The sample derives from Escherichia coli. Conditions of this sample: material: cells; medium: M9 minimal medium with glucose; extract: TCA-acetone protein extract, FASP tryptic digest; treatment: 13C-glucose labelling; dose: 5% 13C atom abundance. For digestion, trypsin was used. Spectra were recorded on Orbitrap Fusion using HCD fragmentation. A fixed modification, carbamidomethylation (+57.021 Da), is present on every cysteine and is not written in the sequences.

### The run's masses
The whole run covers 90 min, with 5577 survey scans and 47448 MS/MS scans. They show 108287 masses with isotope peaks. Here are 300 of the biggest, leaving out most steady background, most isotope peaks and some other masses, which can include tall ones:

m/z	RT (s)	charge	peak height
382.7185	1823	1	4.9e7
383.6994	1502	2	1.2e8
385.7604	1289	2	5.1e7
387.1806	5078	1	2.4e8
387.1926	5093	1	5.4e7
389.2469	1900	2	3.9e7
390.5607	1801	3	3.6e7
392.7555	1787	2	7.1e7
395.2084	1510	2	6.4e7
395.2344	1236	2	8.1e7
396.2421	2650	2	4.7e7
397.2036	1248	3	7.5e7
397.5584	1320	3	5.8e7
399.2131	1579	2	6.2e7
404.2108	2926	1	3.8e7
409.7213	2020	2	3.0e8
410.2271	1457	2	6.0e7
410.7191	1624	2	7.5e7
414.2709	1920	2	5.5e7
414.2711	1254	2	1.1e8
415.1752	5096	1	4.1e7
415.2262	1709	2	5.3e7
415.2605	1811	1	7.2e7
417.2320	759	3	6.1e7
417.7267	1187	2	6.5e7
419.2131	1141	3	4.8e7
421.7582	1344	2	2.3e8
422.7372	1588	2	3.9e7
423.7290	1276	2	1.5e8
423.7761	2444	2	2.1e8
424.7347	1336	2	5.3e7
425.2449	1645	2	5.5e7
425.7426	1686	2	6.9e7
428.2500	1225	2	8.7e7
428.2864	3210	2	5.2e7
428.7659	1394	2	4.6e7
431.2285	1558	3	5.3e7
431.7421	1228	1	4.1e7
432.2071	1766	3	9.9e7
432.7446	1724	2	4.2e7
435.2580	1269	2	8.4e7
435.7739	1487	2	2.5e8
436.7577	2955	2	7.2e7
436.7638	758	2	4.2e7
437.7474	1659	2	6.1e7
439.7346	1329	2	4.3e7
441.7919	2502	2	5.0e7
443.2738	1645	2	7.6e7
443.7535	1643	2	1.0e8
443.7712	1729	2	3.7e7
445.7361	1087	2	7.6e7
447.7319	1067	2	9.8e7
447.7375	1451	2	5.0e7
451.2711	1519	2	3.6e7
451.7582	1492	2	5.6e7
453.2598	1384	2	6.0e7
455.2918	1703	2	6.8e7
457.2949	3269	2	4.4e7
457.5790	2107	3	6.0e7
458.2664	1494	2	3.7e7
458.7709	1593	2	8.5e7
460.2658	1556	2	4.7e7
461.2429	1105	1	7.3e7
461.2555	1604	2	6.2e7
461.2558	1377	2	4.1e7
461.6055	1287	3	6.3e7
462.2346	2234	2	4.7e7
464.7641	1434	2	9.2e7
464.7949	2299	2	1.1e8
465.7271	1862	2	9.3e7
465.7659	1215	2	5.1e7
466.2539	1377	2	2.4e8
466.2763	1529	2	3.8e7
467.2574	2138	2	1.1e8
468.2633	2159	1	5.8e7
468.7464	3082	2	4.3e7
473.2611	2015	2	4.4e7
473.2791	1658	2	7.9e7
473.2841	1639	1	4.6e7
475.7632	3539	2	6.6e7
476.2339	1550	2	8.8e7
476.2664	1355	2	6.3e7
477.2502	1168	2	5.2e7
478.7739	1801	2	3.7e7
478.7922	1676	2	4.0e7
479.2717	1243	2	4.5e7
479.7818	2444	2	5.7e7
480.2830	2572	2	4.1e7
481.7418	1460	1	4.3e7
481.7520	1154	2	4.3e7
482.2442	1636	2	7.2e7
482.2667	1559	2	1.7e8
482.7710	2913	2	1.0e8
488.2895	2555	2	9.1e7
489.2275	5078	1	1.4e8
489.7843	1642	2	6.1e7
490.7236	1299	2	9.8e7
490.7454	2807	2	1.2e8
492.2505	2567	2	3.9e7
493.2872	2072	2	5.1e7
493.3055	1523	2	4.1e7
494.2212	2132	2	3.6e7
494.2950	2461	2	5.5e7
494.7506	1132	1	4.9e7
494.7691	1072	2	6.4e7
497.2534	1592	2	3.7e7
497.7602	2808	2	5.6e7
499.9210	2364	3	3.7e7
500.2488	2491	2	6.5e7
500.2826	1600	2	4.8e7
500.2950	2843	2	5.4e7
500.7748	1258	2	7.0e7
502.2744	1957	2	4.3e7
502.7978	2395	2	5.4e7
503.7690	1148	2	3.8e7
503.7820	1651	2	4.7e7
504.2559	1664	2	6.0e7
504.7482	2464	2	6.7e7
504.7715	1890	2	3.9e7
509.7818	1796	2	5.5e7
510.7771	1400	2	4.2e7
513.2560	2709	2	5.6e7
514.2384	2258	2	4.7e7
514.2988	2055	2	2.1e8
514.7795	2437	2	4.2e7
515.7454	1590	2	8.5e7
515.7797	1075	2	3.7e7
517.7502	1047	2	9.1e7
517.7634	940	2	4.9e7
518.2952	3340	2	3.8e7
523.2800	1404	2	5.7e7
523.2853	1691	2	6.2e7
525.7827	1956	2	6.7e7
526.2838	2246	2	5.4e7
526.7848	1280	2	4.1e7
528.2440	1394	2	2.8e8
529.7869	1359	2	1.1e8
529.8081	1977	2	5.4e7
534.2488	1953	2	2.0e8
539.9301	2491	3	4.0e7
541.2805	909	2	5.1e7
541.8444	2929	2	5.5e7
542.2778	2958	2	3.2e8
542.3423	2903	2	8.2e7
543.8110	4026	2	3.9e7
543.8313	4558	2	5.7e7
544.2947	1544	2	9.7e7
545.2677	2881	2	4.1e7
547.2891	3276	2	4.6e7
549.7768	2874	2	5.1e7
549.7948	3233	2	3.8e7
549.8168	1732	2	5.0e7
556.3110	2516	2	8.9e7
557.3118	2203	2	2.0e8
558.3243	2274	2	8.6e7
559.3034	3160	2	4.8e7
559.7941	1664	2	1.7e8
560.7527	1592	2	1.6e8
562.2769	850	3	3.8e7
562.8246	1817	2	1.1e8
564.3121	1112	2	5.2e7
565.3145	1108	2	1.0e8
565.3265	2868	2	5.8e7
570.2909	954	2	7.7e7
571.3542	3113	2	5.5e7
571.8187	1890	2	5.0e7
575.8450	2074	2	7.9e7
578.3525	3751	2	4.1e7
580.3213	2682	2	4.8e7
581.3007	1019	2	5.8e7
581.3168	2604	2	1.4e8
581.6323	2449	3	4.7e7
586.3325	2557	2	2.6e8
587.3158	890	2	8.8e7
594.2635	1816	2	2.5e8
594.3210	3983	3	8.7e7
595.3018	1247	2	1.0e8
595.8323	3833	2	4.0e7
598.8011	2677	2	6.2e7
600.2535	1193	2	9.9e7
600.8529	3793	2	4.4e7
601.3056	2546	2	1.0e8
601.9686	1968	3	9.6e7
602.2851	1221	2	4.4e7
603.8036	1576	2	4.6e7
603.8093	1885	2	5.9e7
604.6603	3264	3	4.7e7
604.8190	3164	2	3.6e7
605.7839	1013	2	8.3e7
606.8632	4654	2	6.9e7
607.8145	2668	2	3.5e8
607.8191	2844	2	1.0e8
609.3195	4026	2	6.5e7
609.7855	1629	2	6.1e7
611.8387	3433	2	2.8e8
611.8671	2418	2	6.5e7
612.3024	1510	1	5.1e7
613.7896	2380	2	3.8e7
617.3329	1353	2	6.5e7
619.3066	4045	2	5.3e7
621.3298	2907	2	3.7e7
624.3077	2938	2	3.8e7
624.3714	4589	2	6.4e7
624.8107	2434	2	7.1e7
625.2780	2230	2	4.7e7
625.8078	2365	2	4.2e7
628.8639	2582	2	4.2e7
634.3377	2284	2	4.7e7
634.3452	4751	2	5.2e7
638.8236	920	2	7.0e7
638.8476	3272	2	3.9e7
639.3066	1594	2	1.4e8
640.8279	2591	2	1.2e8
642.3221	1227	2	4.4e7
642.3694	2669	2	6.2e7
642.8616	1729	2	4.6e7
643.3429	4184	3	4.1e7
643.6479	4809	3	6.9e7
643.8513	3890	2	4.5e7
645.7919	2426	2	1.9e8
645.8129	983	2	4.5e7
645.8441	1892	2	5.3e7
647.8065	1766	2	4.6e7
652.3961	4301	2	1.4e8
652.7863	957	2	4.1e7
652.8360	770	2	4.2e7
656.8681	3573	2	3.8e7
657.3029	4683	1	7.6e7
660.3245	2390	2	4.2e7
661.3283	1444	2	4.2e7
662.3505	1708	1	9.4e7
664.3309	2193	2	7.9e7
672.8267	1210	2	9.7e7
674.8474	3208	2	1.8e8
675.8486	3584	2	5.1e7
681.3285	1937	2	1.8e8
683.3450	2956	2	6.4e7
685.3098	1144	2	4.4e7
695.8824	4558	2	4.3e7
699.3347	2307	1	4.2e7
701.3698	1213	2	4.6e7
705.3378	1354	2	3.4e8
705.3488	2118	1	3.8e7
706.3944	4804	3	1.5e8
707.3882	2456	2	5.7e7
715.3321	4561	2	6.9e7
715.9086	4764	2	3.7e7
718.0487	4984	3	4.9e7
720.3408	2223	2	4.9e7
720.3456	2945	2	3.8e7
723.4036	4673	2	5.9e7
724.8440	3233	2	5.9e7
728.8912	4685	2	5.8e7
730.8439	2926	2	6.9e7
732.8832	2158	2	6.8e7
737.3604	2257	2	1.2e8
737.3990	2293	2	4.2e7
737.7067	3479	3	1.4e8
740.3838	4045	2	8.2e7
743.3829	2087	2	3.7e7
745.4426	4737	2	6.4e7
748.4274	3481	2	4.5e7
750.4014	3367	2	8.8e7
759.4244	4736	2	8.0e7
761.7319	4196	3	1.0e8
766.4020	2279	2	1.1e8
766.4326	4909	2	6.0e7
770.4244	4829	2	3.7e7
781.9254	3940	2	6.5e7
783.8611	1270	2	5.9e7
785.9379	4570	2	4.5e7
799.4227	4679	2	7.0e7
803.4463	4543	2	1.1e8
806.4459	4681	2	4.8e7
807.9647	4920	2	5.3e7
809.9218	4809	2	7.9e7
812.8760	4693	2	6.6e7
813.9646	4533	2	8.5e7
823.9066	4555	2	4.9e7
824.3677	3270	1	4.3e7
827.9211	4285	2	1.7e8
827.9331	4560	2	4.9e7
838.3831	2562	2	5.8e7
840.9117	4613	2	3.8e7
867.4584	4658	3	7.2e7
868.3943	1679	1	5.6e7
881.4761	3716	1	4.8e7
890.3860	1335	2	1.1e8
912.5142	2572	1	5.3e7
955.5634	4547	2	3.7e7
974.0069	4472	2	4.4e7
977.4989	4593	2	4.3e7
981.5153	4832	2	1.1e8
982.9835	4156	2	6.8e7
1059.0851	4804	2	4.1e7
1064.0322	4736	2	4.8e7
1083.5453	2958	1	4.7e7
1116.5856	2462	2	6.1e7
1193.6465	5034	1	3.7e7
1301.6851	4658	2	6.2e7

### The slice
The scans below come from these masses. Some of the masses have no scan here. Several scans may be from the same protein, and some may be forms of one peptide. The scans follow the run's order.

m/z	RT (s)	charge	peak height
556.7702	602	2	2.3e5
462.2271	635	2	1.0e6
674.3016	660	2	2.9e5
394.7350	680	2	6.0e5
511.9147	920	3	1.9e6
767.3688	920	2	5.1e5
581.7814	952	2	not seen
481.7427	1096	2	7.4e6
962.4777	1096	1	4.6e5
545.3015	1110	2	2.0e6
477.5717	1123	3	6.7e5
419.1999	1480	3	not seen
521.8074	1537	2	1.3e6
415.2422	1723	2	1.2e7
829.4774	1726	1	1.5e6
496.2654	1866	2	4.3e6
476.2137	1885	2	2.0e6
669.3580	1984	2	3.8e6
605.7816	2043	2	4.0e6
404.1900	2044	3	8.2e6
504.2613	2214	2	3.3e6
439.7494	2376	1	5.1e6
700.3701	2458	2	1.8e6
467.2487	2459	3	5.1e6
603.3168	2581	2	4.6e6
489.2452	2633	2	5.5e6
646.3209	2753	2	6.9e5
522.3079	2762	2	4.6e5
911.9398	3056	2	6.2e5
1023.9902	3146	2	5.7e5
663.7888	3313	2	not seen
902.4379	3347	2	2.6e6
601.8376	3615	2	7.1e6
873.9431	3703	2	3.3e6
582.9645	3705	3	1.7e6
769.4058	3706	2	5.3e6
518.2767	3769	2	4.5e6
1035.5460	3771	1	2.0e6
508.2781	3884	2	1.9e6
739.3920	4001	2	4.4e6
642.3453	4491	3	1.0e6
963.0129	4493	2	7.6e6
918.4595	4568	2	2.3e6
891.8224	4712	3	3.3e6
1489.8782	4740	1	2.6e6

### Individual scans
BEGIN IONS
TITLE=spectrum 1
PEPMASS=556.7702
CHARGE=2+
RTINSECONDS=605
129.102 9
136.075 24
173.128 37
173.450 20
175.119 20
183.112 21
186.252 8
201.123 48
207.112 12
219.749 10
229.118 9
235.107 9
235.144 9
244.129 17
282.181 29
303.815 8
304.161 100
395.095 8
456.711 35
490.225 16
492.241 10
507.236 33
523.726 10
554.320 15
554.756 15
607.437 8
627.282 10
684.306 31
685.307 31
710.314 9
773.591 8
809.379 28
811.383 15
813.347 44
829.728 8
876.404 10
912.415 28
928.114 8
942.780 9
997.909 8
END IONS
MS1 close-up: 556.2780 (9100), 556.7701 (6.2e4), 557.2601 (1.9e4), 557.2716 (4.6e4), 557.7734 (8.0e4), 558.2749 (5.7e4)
Identified fragments:
173.13 a2
175.12 y1
183.11 b2-H2O
201.12 b2
229.12 internal VE
282.18 b3-H2O
304.16 y2
456.71 y8 2+
490.23 y4
507.24 y9 2+
627.28 y5
684.31 y6
809.38 b8
813.35 y7
912.42 y8
Putative peptide: VTVEGHADER
Certainty: 99%
Protein: Peptidoglycan-associated lipoprotein (pal, P0A913)

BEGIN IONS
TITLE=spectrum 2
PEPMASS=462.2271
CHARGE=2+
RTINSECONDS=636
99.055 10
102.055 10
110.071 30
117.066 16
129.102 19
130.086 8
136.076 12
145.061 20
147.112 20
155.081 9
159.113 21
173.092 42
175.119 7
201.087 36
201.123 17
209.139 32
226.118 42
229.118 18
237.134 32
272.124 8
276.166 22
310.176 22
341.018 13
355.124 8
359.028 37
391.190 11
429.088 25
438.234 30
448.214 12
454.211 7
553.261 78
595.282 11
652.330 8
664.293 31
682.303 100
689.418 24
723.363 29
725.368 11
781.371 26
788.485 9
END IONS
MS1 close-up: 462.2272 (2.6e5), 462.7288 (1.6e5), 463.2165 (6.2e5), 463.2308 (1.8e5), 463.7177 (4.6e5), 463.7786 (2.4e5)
Identified fragments:
102.06 immonium E
129.10 y1-H2O
130.09 y1-NH3
136.08 immonium Y
147.11 y1
173.09 a2
201.09 b2
272.12 b3
438.23 y3
553.26 y4
652.33 y5
723.36 y6
Putative peptide: AEAVDYQK
Certainty: 98%
Protein: Adenylosuccinate synthetase (purA, P0A7D6)

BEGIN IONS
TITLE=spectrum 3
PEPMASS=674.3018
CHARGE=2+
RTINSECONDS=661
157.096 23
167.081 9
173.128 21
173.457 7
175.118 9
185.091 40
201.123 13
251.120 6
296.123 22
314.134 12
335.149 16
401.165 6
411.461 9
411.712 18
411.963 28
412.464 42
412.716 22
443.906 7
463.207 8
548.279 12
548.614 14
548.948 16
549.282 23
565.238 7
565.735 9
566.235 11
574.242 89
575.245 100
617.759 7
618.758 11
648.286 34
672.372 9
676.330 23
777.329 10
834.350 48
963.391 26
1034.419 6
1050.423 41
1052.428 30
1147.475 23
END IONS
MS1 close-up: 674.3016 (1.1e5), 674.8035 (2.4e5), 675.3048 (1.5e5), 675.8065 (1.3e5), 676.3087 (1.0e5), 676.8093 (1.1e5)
Identified fragments:
157.10 internal SP-CO
167.08 internal SP-H2O
173.13 a2
175.12 y1
185.09 internal SP
201.12 b2
296.12 internal PSE-H2O
314.13 internal PSE
335.15 y2
401.17 internal SPSE
463.21 y3
565.24 y10-H2O 2+
565.74 y10-H2O 2+ isotope
566.24 y10-H2O 2+ 2nd isotope
574.24 y10 2+
617.76 y11 2+
648.29 y5
777.33 y6
834.35 y7
963.39 y8
1050.42 y9
1147.48 y10
Putative peptide: ISPSEGEANQCR
Certainty: 99%
Protein: AsmA family protein YhjG (yhjG, P37645)

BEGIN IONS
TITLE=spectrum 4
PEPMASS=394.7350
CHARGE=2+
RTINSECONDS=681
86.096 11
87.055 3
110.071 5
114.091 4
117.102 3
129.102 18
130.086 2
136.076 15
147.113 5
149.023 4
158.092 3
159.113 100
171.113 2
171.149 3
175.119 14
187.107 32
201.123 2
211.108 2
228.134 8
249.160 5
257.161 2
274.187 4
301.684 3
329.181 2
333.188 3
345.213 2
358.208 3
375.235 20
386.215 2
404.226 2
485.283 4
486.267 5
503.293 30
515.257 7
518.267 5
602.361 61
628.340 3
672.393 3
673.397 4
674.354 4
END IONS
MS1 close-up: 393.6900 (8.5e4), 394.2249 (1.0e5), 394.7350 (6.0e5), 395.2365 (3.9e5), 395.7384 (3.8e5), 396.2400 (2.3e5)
Identified fragments:
158.09 y1-NH3
159.11 a2
175.12 y1
187.11 b2
201.12 internal TV
228.13 internal VQ
257.16 y2-NH3
274.19 y2
301.68 y5 2+
329.18 internal VQT
358.21 y3-NH3
375.24 y3
485.28 y4-H2O
486.27 y4-NH3
503.29 y4
602.36 y5
Putative peptide: SVVQTVR
Certainty: 99%
Protein: Outer membrane protein TolC (tolC, P02930)

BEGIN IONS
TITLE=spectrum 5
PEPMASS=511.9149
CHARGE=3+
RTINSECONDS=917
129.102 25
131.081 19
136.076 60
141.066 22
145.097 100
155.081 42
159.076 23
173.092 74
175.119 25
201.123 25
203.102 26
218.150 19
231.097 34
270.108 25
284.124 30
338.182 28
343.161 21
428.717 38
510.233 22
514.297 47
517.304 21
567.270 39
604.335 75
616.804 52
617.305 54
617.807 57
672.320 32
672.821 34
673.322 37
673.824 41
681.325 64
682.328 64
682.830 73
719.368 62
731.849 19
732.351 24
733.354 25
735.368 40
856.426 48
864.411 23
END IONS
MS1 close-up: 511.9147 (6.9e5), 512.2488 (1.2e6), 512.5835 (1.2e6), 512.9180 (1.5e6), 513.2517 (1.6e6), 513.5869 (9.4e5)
Identified fragments:
136.08 immonium Y
145.10 a2
155.08 b2-H2O
173.09 b2
175.12 y1
203.10 internal TE-CO
231.10 internal TE
284.12 b3-H2O
343.16 internal EVN
428.72 y8 2+
517.30 y5
567.27 y10 2+
604.34 y6
616.80 y11 2+
617.31 y11 2+ isotope
617.81 y11 2+ 2nd isotope
672.32 y12-H2O 2+
672.82 y12-H2O 2+ isotope
673.32 y12-H2O 2+ 2nd isotope
673.82 y12-H2O 2+ 3rd isotope
681.33 y12 2+
719.37 y7
731.85 y13 2+
732.35 y13 2+ isotope
856.43 y8
Putative peptide: ATEVNYHDSGATIR
Certainty: 99%
Protein: UDP-N-acetylmuramoyl-L-alanyl-D-glutamate--2,6-diaminopimelate ligase (murE, Q8X9Z2)

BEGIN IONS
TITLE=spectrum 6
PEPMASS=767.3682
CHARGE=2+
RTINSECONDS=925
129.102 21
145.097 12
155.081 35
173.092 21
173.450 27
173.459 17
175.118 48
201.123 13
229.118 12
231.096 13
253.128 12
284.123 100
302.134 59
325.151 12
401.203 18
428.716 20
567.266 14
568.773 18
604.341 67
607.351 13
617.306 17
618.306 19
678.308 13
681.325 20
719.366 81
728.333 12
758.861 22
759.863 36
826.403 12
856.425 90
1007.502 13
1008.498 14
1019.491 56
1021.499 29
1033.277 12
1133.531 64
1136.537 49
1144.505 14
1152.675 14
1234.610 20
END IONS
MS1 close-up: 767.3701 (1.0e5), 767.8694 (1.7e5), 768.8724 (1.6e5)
The same neutral mass as scan 5, at another charge and at about the same time. The peaks in common include that scan's b2, y1, y6, y7, y8, y8 2+, y10 2+ and y12 2+.
Identified fragments:
145.10 a2
155.08 b2-H2O
173.09 b2
175.12 y1
201.12 internal EV-CO
229.12 internal EV
231.10 internal TE
284.12 b3-H2O
302.13 b3
401.20 b4
428.72 y8 2+
567.27 y10 2+
604.34 y6
678.31 b6
681.33 y12 2+
719.37 y7
758.86 precursor-NH3 2+
856.43 y8
1019.49 y9
1133.53 y10
Putative peptide: ATEVNYHDSGATIR
Certainty: 99%
Protein: UDP-N-acetylmuramoyl-L-alanyl-D-glutamate--2,6-diaminopimelate ligase (murE, Q8X9Z2)

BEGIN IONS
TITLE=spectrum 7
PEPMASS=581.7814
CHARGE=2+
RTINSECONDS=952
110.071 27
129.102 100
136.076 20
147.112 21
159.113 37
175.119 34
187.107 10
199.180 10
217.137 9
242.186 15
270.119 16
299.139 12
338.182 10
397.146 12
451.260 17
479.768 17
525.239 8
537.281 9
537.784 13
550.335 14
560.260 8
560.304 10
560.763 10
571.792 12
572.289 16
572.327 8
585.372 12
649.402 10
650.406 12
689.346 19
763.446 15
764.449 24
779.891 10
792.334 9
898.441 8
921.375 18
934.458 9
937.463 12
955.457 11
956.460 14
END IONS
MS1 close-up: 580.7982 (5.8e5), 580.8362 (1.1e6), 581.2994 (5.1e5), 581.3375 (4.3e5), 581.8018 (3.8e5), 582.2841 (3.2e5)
Identified fragments:
110.07 immonium H
136.08 immonium Y
242.19 b2
270.12 y2
525.24 y8 2+
792.33 y6
921.38 y7
Putative peptide: LKEVMEYHN
Certainty: 80%
Lower-ranked matches: something else (20%)
Protein: Adenylosuccinate synthetase (purA, P0A7D6), if the peptide is right

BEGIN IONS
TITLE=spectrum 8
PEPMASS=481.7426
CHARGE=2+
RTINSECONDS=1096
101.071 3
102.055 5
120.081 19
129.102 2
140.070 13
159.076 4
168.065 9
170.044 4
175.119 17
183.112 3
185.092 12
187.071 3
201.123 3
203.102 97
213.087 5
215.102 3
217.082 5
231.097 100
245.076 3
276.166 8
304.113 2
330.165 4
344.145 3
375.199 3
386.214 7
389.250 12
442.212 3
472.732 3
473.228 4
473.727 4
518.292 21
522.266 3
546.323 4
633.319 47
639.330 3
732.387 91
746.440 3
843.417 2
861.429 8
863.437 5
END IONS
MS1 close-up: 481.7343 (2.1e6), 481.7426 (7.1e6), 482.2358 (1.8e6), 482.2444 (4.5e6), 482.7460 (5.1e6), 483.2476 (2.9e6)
Identified fragments:
102.06 immonium E
175.12 y1
203.10 a2
213.09 b2-H2O
215.10 internal VD
217.08 internal DE-CO
231.10 b2
245.08 internal DE
276.17 y2
330.17 b3
344.15 internal EVD
389.25 y3
472.73 precursor-H2O 2+
473.23 precursor-NH3 2+
473.73 precursor-NH3 2+ isotope
518.29 y4
633.32 y5
732.39 y6
843.42 y7-H2O
861.43 y7
Putative peptide: TEVDELTR
Certainty: 99%
Protein: Uncharacterized protein YbeL (ybeL, P0AAU1)

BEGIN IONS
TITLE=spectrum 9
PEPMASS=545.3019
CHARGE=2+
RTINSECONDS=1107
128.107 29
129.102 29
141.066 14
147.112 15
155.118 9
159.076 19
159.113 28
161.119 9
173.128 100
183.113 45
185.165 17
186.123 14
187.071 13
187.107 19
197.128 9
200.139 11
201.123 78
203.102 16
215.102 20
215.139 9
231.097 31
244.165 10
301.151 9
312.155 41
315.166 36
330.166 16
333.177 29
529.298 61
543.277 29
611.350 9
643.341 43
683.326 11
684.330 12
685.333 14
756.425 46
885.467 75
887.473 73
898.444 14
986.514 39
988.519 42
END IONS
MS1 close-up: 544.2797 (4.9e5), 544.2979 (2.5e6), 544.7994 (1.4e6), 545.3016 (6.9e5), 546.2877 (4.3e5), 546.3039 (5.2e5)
Identified fragments:
129.10 y1-H2O
147.11 y1
183.11 b2-NH3
186.12 y2-H2O
187.11 y2-NH3
200.14 b2
301.15 y3-H2O
315.17 b3
Putative peptide: KADVIMLDGK
Certainty: 35%
Lower-ranked matches: something else (65%)
Protein: Primary amine oxidase (tynA, P46883), if the peptide is right

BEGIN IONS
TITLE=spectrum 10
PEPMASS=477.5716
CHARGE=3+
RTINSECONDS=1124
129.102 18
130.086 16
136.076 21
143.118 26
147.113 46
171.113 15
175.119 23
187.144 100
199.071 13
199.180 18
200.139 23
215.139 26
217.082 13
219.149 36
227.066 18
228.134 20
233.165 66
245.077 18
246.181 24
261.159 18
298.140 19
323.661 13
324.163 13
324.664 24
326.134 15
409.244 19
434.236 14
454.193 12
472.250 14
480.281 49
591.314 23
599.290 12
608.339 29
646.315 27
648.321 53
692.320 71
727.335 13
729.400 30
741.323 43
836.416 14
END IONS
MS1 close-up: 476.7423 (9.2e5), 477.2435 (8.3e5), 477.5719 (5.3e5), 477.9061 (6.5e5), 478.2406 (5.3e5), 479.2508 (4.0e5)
Identified fragments:
175.12 y1
219.15 a2
599.29 y5
Putative peptide: FVGASEQLESAHR
Certainty: 45%
Lower-ranked matches: something else (55%)
Protein: Outer membrane protein TolC (tolC, P02930), if the peptide is right

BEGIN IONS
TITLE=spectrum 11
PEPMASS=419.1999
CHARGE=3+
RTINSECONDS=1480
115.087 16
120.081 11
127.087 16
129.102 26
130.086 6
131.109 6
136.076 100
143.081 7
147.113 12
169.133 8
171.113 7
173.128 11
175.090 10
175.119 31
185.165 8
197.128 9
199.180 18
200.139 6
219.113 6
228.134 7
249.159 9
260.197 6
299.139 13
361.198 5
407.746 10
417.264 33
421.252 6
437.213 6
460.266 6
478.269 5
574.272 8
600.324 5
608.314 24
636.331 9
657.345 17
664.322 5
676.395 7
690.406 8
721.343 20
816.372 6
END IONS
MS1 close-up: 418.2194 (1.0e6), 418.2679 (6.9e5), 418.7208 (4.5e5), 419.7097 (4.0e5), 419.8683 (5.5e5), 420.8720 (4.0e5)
Identified fragments:
120.08 immonium F
136.08 immonium Y
175.12 y1
219.11 y3 2+
299.14 a2
437.21 y3
574.27 y4
816.37 y6
Putative peptide: YYLNQHFDR
Certainty: 60%
Lower-ranked matches: something else (40%)
Protein: Trehalose-6-phosphate synthase (otsA, Q8XCE7), if the peptide is right

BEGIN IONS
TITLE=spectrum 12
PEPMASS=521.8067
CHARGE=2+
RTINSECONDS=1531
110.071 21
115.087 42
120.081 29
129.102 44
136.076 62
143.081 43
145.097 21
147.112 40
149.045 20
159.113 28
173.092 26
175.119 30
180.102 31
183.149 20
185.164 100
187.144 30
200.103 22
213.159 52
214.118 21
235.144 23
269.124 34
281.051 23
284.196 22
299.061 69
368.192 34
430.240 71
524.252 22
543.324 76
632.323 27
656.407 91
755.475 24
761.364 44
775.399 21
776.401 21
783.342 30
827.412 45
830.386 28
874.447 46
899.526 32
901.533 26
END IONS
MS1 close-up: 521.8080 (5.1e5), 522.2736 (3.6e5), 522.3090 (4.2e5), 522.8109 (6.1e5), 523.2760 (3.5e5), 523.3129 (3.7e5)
Identified fragments:
115.09 a2
143.08 b2
175.12 y1
200.10 b3
269.12 b4-H2O
368.19 b5-H2O
430.24 y4
543.32 y5
656.41 y6
755.48 y7
899.53 y9
Putative peptide: AAGSVLISAPR selected as M+1
Certainty: 90%
Protein: Cell division protein ZapD (zapD, Q8X988)

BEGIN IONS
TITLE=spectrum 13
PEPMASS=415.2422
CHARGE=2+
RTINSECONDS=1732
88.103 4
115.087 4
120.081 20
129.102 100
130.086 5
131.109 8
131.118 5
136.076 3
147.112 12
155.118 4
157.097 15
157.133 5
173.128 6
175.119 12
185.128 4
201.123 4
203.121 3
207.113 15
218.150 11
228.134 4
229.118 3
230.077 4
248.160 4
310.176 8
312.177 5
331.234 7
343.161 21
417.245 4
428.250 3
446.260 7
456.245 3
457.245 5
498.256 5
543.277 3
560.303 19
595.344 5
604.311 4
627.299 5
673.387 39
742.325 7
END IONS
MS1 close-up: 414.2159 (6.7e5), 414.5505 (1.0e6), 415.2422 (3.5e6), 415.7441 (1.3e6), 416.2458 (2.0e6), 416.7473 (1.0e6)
Identified fragments:
129.10 a2
130.09 y1-NH3
147.11 y1
157.10 b2
157.13 internal LA-CO
185.13 internal LA
201.12 y2-NH3
218.15 y2
228.13 internal LN
229.12 internal DL
230.08 internal ND
331.23 y3
343.16 internal LND
428.25 y4-H2O
446.26 y4
456.25 internal LNDL
543.28 y5-NH3
560.30 y5
673.39 y6
Putative peptide: GVLNDLAK
Certainty: 98%
Protein: Chaperone protein ClpB (clpB, P63285) (or a close relative)

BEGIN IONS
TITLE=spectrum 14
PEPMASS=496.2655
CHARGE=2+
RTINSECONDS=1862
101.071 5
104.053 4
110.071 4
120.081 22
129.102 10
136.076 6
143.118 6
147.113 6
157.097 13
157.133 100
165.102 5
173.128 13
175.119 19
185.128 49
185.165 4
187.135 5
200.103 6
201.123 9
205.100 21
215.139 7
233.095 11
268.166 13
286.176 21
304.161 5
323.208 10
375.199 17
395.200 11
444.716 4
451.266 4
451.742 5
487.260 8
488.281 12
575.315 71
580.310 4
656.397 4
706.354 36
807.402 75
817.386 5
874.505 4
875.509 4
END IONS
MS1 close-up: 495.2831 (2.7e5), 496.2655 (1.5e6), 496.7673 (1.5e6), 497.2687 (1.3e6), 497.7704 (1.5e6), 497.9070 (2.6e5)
Identified fragments:
104.05 immonium M
157.13 a2
173.13 internal SL-CO
175.12 y1
185.13 b2
201.12 internal SL
205.10 internal TM-CO
215.14 internal LT
233.10 internal TM
268.17 b3-H2O
286.18 b3
304.16 y2
375.20 y3
395.20 y7-H2O 2+
451.74 y8-H2O 2+
487.26 precursor-H2O 2+
488.28 y4
575.32 y5
706.35 y6
807.40 y7
Putative peptide: ALTMSLAER
Certainty: 99%
Protein: Trehalose-6-phosphate synthase (otsA, Q8XCE7)

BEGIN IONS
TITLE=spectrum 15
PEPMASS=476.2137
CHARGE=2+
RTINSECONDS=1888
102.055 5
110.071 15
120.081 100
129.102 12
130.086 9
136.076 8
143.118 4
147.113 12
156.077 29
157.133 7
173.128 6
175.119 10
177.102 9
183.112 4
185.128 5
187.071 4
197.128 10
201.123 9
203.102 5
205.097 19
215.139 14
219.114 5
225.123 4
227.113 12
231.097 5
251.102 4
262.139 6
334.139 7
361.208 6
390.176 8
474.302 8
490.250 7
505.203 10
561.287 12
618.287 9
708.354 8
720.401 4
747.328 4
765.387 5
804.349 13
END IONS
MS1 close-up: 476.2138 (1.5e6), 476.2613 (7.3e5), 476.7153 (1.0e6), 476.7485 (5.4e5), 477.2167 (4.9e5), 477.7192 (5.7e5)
Identified fragments:
102.06 immonium E
110.07 immonium H
120.08 immonium F
136.08 immonium Y
156.08 y1
177.10 a2
187.07 internal GE
205.10 b2
227.11 y2
334.14 b3
390.18 y3
505.20 y4
618.29 y5
747.33 y6
804.35 y7
Putative peptide: FGELDYAH
Certainty: 99%
Protein: Chaperone protein ClpB (clpB, P63285)

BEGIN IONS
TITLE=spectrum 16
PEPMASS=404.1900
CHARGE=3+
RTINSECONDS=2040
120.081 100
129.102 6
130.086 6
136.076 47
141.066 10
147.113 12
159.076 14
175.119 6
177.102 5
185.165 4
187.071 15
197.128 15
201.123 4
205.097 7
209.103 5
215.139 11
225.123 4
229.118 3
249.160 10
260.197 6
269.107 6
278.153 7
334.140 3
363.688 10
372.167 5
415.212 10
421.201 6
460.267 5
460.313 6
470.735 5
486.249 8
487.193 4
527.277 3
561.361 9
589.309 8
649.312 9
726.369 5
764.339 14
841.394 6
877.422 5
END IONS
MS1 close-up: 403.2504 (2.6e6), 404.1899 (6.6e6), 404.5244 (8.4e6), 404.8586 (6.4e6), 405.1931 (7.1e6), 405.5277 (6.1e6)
Against scan 15, this peptide measures about 259.14 Da heavier. Shared peaks include that scan's b2 and b3. Moved by the same mass: that scan's y1 to 415.21 (y3 here), y2 to 486.25 (y4 here), y3 to 649.31 (y5 here), y4 to 764.34 (y6 here), y5 to 877.42 (y7 here).
Identified fragments:
120.08 immonium F
129.10 y1-H2O
130.09 y1-NH3
136.08 immonium Y
147.11 y1
159.08 internal GE-CO
177.10 a2
187.07 internal GE
201.12 internal LD-CO
205.10 b2
209.10 internal AH
229.12 internal LD
269.11 internal HM
278.15 y2
334.14 b3
372.17 internal YAH
415.21 y3
486.25 y4
487.19 internal DYAH
649.31 y5
764.34 y6
877.42 y7
Putative peptide: FGELDYAHMK
Certainty: 99%
Protein: Chaperone protein ClpB (clpB, P63285)

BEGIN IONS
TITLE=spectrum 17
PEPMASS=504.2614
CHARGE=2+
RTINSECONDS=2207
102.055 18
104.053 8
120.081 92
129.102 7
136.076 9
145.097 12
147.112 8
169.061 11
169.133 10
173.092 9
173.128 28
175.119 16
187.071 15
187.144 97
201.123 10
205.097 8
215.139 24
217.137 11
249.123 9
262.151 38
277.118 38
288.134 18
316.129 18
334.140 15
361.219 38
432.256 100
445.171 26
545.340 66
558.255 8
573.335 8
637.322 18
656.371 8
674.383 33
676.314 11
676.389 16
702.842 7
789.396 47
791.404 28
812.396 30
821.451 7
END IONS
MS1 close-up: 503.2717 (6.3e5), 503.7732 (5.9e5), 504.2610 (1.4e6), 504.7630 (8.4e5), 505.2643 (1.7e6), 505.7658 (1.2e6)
Identified fragments:
102.06 a1
120.08 immonium F
169.06 b2-H2O
175.12 y1
187.07 b2
205.10 internal GF
249.12 internal FE-CO
262.15 y2
277.12 internal FE
316.13 b3-H2O
334.14 b3
361.22 y3
432.26 y4
445.17 b4-H2O
545.34 y5
558.26 b5-H2O
656.37 y6-H2O
674.38 y6
821.45 y7
Putative peptide: EGFELAVSR
Certainty: 90%
Lower-ranked matches: GEFEERLK (5%)
More than one peptide fits the precursor and some of the fragments.

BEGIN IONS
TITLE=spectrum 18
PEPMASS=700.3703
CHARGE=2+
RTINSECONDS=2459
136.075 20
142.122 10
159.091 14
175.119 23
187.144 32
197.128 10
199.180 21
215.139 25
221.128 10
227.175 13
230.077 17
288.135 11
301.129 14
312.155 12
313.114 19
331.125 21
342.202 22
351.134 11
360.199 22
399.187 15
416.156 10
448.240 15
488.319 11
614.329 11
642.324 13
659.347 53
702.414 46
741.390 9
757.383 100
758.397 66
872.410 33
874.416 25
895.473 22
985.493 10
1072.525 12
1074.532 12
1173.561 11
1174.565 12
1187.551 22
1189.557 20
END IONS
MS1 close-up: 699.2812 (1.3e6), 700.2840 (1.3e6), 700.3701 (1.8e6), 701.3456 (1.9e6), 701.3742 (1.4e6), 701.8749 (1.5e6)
Identified fragments:
136.08 immonium Y
175.12 y1
199.18 a2
227.18 b2
342.20 b3
360.20 y3
416.16 internal DYH
448.24 y8 2+
614.33 a5
642.32 b5
659.35 y6
741.39 b6
895.47 y8
1173.56 y10
1174.57 y10 isotope
Putative peptide: ILDYHVALDNAR
Certainty: 99%
Protein: Adenylosuccinate synthetase (purA, P0A7D6)

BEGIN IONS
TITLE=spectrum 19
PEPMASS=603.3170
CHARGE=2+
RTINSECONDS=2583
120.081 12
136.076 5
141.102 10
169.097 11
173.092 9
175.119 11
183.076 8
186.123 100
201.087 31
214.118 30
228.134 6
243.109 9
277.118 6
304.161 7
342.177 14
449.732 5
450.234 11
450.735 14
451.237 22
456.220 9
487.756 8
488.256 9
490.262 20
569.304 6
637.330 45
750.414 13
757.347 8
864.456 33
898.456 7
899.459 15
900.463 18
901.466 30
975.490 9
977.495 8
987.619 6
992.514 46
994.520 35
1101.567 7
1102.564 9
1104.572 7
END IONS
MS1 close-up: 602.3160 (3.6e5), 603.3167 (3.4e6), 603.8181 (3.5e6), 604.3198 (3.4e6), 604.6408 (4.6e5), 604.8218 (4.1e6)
Identified fragments:
120.08 immonium F
175.12 y1
186.12 a2
214.12 b2
228.13 internal VQ
243.11 internal QN
304.16 y2
342.18 b3
456.22 b4
487.76 y8-H2O 2+
488.26 y8-H2O 2+ isotope
490.26 y4
569.30 b5
637.33 y5
750.41 y6
864.46 y7
975.49 y8-NH3
992.51 y8
Putative peptide: NVQNIFSVER
Certainty: 99%
Protein: Trehalose-6-phosphate synthase (otsA, Q8XCE7)

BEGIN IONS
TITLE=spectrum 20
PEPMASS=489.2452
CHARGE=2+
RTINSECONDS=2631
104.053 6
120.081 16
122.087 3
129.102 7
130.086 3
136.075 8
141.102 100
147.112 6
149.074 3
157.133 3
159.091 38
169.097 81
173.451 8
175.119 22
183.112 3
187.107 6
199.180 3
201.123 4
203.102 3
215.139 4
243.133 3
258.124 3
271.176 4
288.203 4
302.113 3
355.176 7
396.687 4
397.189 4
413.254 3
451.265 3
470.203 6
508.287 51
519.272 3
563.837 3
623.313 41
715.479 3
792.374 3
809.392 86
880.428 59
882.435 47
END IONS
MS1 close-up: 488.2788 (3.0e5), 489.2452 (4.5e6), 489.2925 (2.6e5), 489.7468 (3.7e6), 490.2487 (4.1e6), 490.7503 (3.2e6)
Identified fragments:
136.08 immonium Y
141.10 a2
159.09 immonium W
169.10 b2
175.12 y1
258.12 internal AW
271.18 y2-NH3
288.20 y2
302.11 internal WD
355.18 b3
396.69 y6-NH3 2+
451.27 y3
470.20 b4
508.29 y4
623.31 y5
809.39 y6
880.43 y7
Putative peptide: PAWDGYLR
Certainty: 99%
Protein: Trehalose-6-phosphate synthase (otsA, Q8XCE7)

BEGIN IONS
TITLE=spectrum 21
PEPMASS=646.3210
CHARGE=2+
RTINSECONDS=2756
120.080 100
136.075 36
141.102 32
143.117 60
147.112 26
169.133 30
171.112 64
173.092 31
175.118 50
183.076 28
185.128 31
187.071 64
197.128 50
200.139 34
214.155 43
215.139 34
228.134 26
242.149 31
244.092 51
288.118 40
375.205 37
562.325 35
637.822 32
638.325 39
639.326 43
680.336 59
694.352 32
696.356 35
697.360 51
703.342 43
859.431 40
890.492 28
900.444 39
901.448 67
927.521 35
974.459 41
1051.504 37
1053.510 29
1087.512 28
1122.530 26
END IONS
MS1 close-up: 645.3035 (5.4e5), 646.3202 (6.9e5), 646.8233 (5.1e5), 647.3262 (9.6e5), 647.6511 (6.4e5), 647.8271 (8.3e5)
Identified fragments:
120.08 immonium F
143.12 a2
147.11 y1
171.11 b2
375.21 y3
703.34 y6
859.43 y8
974.46 y9
Putative peptide: VAFDGVVNDPMK
Certainty: 99%
Protein: AsmA family protein YhjG (yhjG, P37645)

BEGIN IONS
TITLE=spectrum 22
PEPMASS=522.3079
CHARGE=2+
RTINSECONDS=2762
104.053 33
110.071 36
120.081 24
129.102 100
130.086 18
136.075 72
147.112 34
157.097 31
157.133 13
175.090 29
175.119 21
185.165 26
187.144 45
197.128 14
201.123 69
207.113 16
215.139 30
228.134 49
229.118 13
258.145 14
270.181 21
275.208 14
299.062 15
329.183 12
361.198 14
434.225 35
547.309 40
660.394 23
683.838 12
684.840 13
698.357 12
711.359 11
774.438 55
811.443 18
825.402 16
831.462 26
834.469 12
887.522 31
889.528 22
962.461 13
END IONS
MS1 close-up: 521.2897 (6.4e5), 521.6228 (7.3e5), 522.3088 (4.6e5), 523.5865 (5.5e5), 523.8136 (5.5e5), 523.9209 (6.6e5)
Identified fragments:
129.10 a2
130.09 y1-NH3
147.11 y1
157.10 b2
258.15 y2-H2O
270.18 b3
329.18 y3-H2O
434.23 y4
547.31 y5
660.39 y6
774.44 y7
887.52 y8
Putative peptide: GVINILSAEK
Certainty: 99%
Protein: Uncharacterized protein YjgR (yjgR, P39342)

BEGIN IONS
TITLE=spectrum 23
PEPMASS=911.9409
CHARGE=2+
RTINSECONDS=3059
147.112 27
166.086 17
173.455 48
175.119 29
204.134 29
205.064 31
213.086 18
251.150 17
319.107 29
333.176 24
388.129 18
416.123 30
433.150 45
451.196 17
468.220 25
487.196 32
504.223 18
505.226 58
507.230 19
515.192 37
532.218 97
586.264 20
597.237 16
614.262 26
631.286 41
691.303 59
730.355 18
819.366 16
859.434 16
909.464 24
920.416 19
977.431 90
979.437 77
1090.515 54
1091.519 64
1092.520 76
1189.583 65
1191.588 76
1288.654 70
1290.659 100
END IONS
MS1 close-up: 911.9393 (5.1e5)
Identified fragments:
147.11 y1
204.13 y2
205.06 b2
319.11 b3
333.18 y3
416.12 b4-NH3
433.15 b4
468.22 b5-CH4SO
487.20 internal QWGD
504.22 a5
505.23 y5
515.19 b5-NH3
532.22 b5
614.26 b6-NH3
631.29 b6
691.30 y6
730.36 b7
819.37 y7
920.42 y8
977.43 y9
1090.52 y10
1091.52 y10 isotope
1092.52 y10 2nd isotope
1189.58 y11
1288.65 y12
Putative peptide: M(ox)GNNVVVLGTQWGDEGK selected as M+3
Certainty: 99%
Protein: Adenylosuccinate synthetase (purA, P0A7D6)

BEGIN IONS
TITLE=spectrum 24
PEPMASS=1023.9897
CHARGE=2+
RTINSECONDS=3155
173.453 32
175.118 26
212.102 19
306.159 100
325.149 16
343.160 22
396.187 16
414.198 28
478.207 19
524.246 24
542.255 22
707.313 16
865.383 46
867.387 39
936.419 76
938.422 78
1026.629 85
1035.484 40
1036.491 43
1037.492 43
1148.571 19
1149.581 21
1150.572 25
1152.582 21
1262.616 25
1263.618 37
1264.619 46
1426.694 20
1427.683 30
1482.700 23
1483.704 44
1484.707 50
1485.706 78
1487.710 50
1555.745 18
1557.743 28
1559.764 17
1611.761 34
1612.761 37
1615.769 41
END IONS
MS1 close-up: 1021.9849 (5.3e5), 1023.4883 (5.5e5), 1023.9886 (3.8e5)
Identified fragments: none
Putative peptide: none found

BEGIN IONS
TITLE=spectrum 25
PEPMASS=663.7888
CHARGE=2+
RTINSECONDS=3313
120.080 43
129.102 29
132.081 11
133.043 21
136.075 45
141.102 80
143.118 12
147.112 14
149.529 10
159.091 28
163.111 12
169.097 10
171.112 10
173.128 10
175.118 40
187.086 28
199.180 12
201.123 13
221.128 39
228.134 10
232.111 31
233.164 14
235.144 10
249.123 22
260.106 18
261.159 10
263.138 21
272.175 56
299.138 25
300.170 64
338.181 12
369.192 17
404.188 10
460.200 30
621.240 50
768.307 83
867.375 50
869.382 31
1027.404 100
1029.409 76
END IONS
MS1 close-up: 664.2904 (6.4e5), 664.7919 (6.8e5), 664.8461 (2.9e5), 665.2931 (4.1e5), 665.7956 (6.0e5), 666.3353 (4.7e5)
Identified fragments:
120.08 immonium F
133.04 immonium C(cam)
159.09 immonium W
175.12 y1
232.11 internal CV-CO
260.11 internal CV
272.18 a2
300.17 b2
404.19 y4
460.20 b3
621.24 y6
768.31 y7
867.38 y8
1027.40 y9
Putative peptide: LWCVFGCGGDR
Certainty: 99%
Protein: UDP-N-acetylmuramoyl-L-alanyl-D-glutamate--2,6-diaminopimelate ligase (murE, Q8X9Z2)

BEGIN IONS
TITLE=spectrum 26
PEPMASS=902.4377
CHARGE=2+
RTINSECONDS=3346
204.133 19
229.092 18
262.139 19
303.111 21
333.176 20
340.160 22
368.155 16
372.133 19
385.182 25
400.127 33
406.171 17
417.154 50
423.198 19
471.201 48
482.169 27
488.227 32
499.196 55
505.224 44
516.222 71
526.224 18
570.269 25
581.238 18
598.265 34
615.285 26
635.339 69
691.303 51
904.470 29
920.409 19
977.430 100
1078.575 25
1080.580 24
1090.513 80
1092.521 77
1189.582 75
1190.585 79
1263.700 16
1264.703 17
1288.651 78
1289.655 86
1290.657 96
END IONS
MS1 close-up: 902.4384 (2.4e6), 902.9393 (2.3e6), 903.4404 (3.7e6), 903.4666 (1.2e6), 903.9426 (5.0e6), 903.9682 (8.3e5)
Identified fragments:
204.13 y2
229.09 internal NN
303.11 b3
333.18 y3
385.18 internal GNNV
400.13 b4-NH3
417.15 b4
488.23 a5
499.20 b5-NH3
505.22 y5
516.22 b5
598.27 b6-NH3
615.29 b6
691.30 y6
920.41 y8
977.43 y9
1090.51 y10
1189.58 y11
1190.59 y11 isotope
1288.65 y12
1289.66 y12 isotope
1290.66 y12 2nd isotope
Putative peptide: MGNNVVVLGTQWGDEGK
Certainty: 99%
Protein: Adenylosuccinate synthetase (purA, P0A7D6)

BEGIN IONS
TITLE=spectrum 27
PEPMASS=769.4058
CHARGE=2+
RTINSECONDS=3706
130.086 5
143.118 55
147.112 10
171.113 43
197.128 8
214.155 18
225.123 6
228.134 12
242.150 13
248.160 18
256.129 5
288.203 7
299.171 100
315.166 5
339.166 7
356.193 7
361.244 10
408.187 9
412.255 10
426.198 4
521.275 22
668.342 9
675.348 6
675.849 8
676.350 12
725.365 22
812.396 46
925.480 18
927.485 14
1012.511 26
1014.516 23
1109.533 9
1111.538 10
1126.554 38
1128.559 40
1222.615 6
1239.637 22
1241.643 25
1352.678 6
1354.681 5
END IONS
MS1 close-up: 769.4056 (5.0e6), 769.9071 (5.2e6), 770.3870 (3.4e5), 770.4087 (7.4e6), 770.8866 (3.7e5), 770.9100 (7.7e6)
Identified fragments:
130.09 y1-NH3
143.12 a2
147.11 y1
171.11 b2
214.16 internal QL-CO
228.13 internal VQ
242.15 internal QL
248.16 y2
299.17 b3
315.17 internal LNS
356.19 internal QLN
361.24 y3
412.26 b4
521.28 y4
668.34 y5
675.35 y12-H2O 2+
675.85 y12-H2O 2+ isotope
676.35 y12-H2O 2+ 2nd isotope
725.37 y6
812.40 y7
925.48 y8
1012.51 y9
1109.53 y10-NH3
1126.55 y10
1222.62 y11-NH3
1239.64 y11
Putative peptide: AVQLNSLSGFCLTK
Certainty: 99%
Protein: Adenylosuccinate synthetase (purA, P0A7D6)

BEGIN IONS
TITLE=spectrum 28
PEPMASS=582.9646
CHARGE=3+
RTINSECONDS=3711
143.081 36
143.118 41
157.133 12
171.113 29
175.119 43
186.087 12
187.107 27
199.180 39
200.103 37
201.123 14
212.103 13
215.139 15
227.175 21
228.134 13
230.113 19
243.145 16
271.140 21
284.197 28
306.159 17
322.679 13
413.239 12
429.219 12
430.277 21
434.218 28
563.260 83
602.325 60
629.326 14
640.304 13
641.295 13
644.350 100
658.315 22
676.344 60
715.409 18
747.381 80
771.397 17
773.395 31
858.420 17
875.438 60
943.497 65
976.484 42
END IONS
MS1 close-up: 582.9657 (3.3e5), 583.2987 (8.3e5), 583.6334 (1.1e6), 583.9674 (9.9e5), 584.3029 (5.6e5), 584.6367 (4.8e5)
Identified fragments:
143.08 b2
175.12 y1
186.09 internal AN
200.10 b3
212.10 internal TQ-H2O
215.14 internal IT
228.13 internal NI
230.11 internal TQ
243.15 a4
271.14 b4
306.16 y2
429.22 y7-H2O 2+
434.22 y3
563.26 y4
640.30 b8-H2O
658.32 b8
676.34 y5
747.38 y6
771.40 b9
858.42 y7-NH3
875.44 y7
976.48 y8
Putative peptide: AAGATTANITQAIEQMR
Certainty: 99%
Protein: Chaperone protein ClpB (clpB, P63285)

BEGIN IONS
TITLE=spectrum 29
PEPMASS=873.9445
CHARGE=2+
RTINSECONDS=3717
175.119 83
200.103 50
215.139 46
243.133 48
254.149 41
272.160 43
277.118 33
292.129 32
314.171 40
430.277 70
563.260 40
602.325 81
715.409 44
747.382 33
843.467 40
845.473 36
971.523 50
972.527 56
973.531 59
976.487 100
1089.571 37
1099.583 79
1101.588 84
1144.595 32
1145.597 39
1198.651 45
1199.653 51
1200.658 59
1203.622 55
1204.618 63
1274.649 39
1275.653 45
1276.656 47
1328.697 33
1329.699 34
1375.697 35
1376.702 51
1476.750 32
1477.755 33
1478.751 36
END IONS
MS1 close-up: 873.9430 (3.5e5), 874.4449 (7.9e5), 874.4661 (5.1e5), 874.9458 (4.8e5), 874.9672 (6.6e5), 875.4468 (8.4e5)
The same neutral mass as scan 28, in a different charge state and at about the same time. The peaks in common include scan 28's b3, y1, y4, y6 and y8.
Identified fragments:
175.12 y1
200.10 b3
314.17 internal AIE
563.26 y4
747.38 y6
976.49 y8
1089.57 y9
1203.62 y10
1204.62 y10 isotope
1274.65 y11
1275.65 y11 isotope
1276.66 y11 2nd isotope
1375.70 y12
1376.70 y12 isotope
1476.75 y13
1477.76 y13 isotope
1478.75 y13 2nd isotope
Putative peptide: AAGATTANITQAIEQMR
Certainty: 99%
Protein: Chaperone protein ClpB (clpB, P63285)

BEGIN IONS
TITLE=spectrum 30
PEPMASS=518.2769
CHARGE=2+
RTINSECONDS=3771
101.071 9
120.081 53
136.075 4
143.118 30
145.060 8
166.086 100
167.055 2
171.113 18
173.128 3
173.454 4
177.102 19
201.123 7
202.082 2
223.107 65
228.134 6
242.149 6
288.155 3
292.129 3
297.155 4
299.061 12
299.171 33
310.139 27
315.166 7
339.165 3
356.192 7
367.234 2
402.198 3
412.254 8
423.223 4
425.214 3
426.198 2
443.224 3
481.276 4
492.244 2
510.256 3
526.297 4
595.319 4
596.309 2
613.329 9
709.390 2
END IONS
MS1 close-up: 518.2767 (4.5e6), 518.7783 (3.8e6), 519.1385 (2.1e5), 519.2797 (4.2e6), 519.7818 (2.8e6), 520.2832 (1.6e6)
Relative to scan 27, this peptide measures about 502.26 Da lighter. Recurring here: scan 27's b2, b3 and b4. Moved by the same mass: scan 27's y5 to 166.09 (y1 here), y6 to 223.11 (y2 here), y7 to 310.14 (y3 here), y8 to 423.22 (y4 here), y9 to 510.26 (y5 here).
Identified fragments:
101.07 immonium Q
120.08 immonium F
143.12 a2
145.06 internal SG
166.09 y1
171.11 b2
173.13 internal SL-CO
201.12 internal SL
202.08 internal NS
223.11 y2
228.13 internal VQ
242.15 internal QL
288.16 internal SLS
292.13 y3-H2O
297.16 internal LNS-H2O
299.17 b3
310.14 y3
315.17 internal LNS
356.19 internal QLN
402.20 internal NSLS
412.25 b4
423.22 y4
443.22 internal QLNS
492.24 y5-H2O
510.26 y5
526.30 b5
595.32 b6-H2O
596.31 b6-NH3
613.33 b6
709.39 b7-NH3
Putative peptide: AVQLNSLSGF
Certainty: 99%
Protein: Adenylosuccinate synthetase (purA, P0A7D6)

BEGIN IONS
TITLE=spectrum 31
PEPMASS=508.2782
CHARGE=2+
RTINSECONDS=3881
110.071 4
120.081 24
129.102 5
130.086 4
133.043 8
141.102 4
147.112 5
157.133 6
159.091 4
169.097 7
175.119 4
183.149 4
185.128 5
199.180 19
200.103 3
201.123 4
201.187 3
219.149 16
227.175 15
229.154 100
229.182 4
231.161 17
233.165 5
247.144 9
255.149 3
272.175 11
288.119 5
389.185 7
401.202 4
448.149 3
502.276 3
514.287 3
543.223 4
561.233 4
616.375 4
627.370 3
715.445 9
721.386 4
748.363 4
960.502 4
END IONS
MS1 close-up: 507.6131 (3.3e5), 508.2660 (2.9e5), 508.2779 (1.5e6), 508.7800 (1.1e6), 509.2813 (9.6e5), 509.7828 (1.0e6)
Identified fragments:
133.04 immonium C(cam)
199.18 a2
201.12 internal LS
227.18 b2
229.15 y2
288.12 internal SEA
389.19 y3
401.20 internal LSEA
448.15 internal SEAC
627.37 b6
Putative peptide: LLLSEACPL
Certainty: 45%
Lower-ranked matches: something else (55%)
Protein: Adenylosuccinate synthetase (purA, P0A7D6), if the peptide is right

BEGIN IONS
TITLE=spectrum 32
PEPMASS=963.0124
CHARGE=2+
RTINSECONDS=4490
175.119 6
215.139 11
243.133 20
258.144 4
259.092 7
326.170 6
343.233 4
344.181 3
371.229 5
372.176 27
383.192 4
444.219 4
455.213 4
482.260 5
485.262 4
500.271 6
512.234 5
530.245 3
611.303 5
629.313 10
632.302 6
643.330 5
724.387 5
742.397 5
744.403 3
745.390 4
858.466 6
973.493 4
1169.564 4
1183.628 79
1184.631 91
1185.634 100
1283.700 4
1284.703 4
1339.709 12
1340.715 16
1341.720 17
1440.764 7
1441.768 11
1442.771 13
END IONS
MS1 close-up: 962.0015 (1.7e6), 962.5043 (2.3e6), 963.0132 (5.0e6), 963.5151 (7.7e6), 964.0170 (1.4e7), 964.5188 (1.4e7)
Identified fragments:
175.12 y1
215.14 a2
243.13 b2
258.14 internal TGV
326.17 internal PID
344.18 a3
371.23 internal LTGV
372.18 b3
444.22 y4
485.26 b4
632.30 y6
643.33 b6
724.39 b7-H2O
742.40 b7
745.39 y7
858.47 y8
973.49 y9
1183.63 y11
1184.63 y11 isotope
1185.63 y11 2nd isotope
1339.71 y13
1340.72 y13 isotope
1341.72 y13 2nd isotope
1440.76 y14
1441.77 y14 isotope
1442.77 y14 2nd isotope
Putative peptide: IEELTGVPIDIISTGPDR
Certainty: 99%
Protein: Adenylosuccinate synthetase (purA, P0A7D6)

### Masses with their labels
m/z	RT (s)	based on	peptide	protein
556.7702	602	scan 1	VTVEGHADER	pal
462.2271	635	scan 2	AEAVDYQK	purA
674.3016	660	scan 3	ISPSEGEANQCR	yhjG
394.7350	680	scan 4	SVVQTVR	tolC
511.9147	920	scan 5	ATEVNYHDSGATIR	murE
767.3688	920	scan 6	ATEVNYHDSGATIR	murE
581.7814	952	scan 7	LKEVMEYHN (uncertain)	purA, if the peptide is right
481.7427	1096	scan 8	TEVDELTR	ybeL
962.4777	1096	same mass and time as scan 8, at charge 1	TEVDELTR	ybeL
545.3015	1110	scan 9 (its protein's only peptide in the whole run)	KADVIMLDGK (only a guess)	tynA, if the peptide is right (rests on one peptide)
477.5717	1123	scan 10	FVGASEQLESAHR (only a guess)	tolC, if the peptide is right
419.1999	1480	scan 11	YYLNQHFDR (uncertain)	otsA, if the peptide is right
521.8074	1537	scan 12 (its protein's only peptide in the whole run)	AAGSVLISAPR selected as M+1	zapD (rests on one peptide)
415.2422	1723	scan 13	GVLNDLAK	clpB (or a close relative)
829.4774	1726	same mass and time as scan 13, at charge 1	GVLNDLAK	clpB (or a close relative)
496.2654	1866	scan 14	ALTMSLAER	otsA
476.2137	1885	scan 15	FGELDYAH	clpB
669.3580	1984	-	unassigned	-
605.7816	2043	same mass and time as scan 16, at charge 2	FGELDYAHMK	clpB
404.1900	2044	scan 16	FGELDYAHMK	clpB
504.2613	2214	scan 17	EGFELAVSR	-
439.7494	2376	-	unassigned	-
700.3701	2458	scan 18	ILDYHVALDNAR	purA
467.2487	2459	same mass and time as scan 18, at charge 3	ILDYHVALDNAR	purA
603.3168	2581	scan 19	NVQNIFSVER	otsA
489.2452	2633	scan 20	PAWDGYLR	otsA
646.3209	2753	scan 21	VAFDGVVNDPMK	yhjG
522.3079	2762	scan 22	GVINILSAEK	yjgR
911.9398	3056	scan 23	M(ox)GNNVVVLGTQWGDEGK selected as M+3	purA
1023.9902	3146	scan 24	unassigned	-
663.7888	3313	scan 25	LWCVFGCGGDR	murE
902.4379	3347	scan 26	MGNNVVVLGTQWGDEGK	purA
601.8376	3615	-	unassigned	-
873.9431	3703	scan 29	AAGATTANITQAIEQMR	clpB
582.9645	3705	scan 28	AAGATTANITQAIEQMR	clpB
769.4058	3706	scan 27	AVQLNSLSGFCLTK	purA
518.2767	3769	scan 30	AVQLNSLSGF	purA
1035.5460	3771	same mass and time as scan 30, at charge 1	AVQLNSLSGF	purA
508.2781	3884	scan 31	LLLSEACPL (only a guess)	purA, if the peptide is right
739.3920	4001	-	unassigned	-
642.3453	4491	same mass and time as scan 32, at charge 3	IEELTGVPIDIISTGPDR	purA
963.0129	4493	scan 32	IEELTGVPIDIISTGPDR	purA
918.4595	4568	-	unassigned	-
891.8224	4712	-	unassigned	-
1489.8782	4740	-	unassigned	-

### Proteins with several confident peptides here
- Scans 2, 18, 23, 26, 27, 30 and 32: 6 peptides of Adenylosuccinate synthetase (purA, P0A7D6). These scans cover residues 1-17, 107-118, 179-186, 319-332 and 403-420 of its 432 residues. Scans 7 and 31 may belong here too.
- Scans 3 and 21: 2 peptides of AsmA family protein YhjG (yhjG, P37645). These scans cover residues 262-273 and 667-678 of its 686 residues.
- Scans 5, 6 and 25: 2 peptides of UDP-N-acetylmuramoyl-L-alanyl-D-glutamate--2,6-diaminopimelate ligase (murE, Q8X9Z2). These scans cover residues 276-289 and 380-390 of its 495 residues.
- Scans 13, 15, 16, 28 and 29: 4 peptides of Chaperone protein ClpB (clpB, P63285). These scans cover residues 128-144, 261-268 and 729-738 of its 857 residues. 1 of the peptides could also come from a close relative.
- Scans 14, 19 and 20: 3 peptides of Trehalose-6-phosphate synthase (otsA, Q8XCE7). These scans cover residues 101-108, 254-263 and 416-424 of its 474 residues. Scan 11 may belong here too.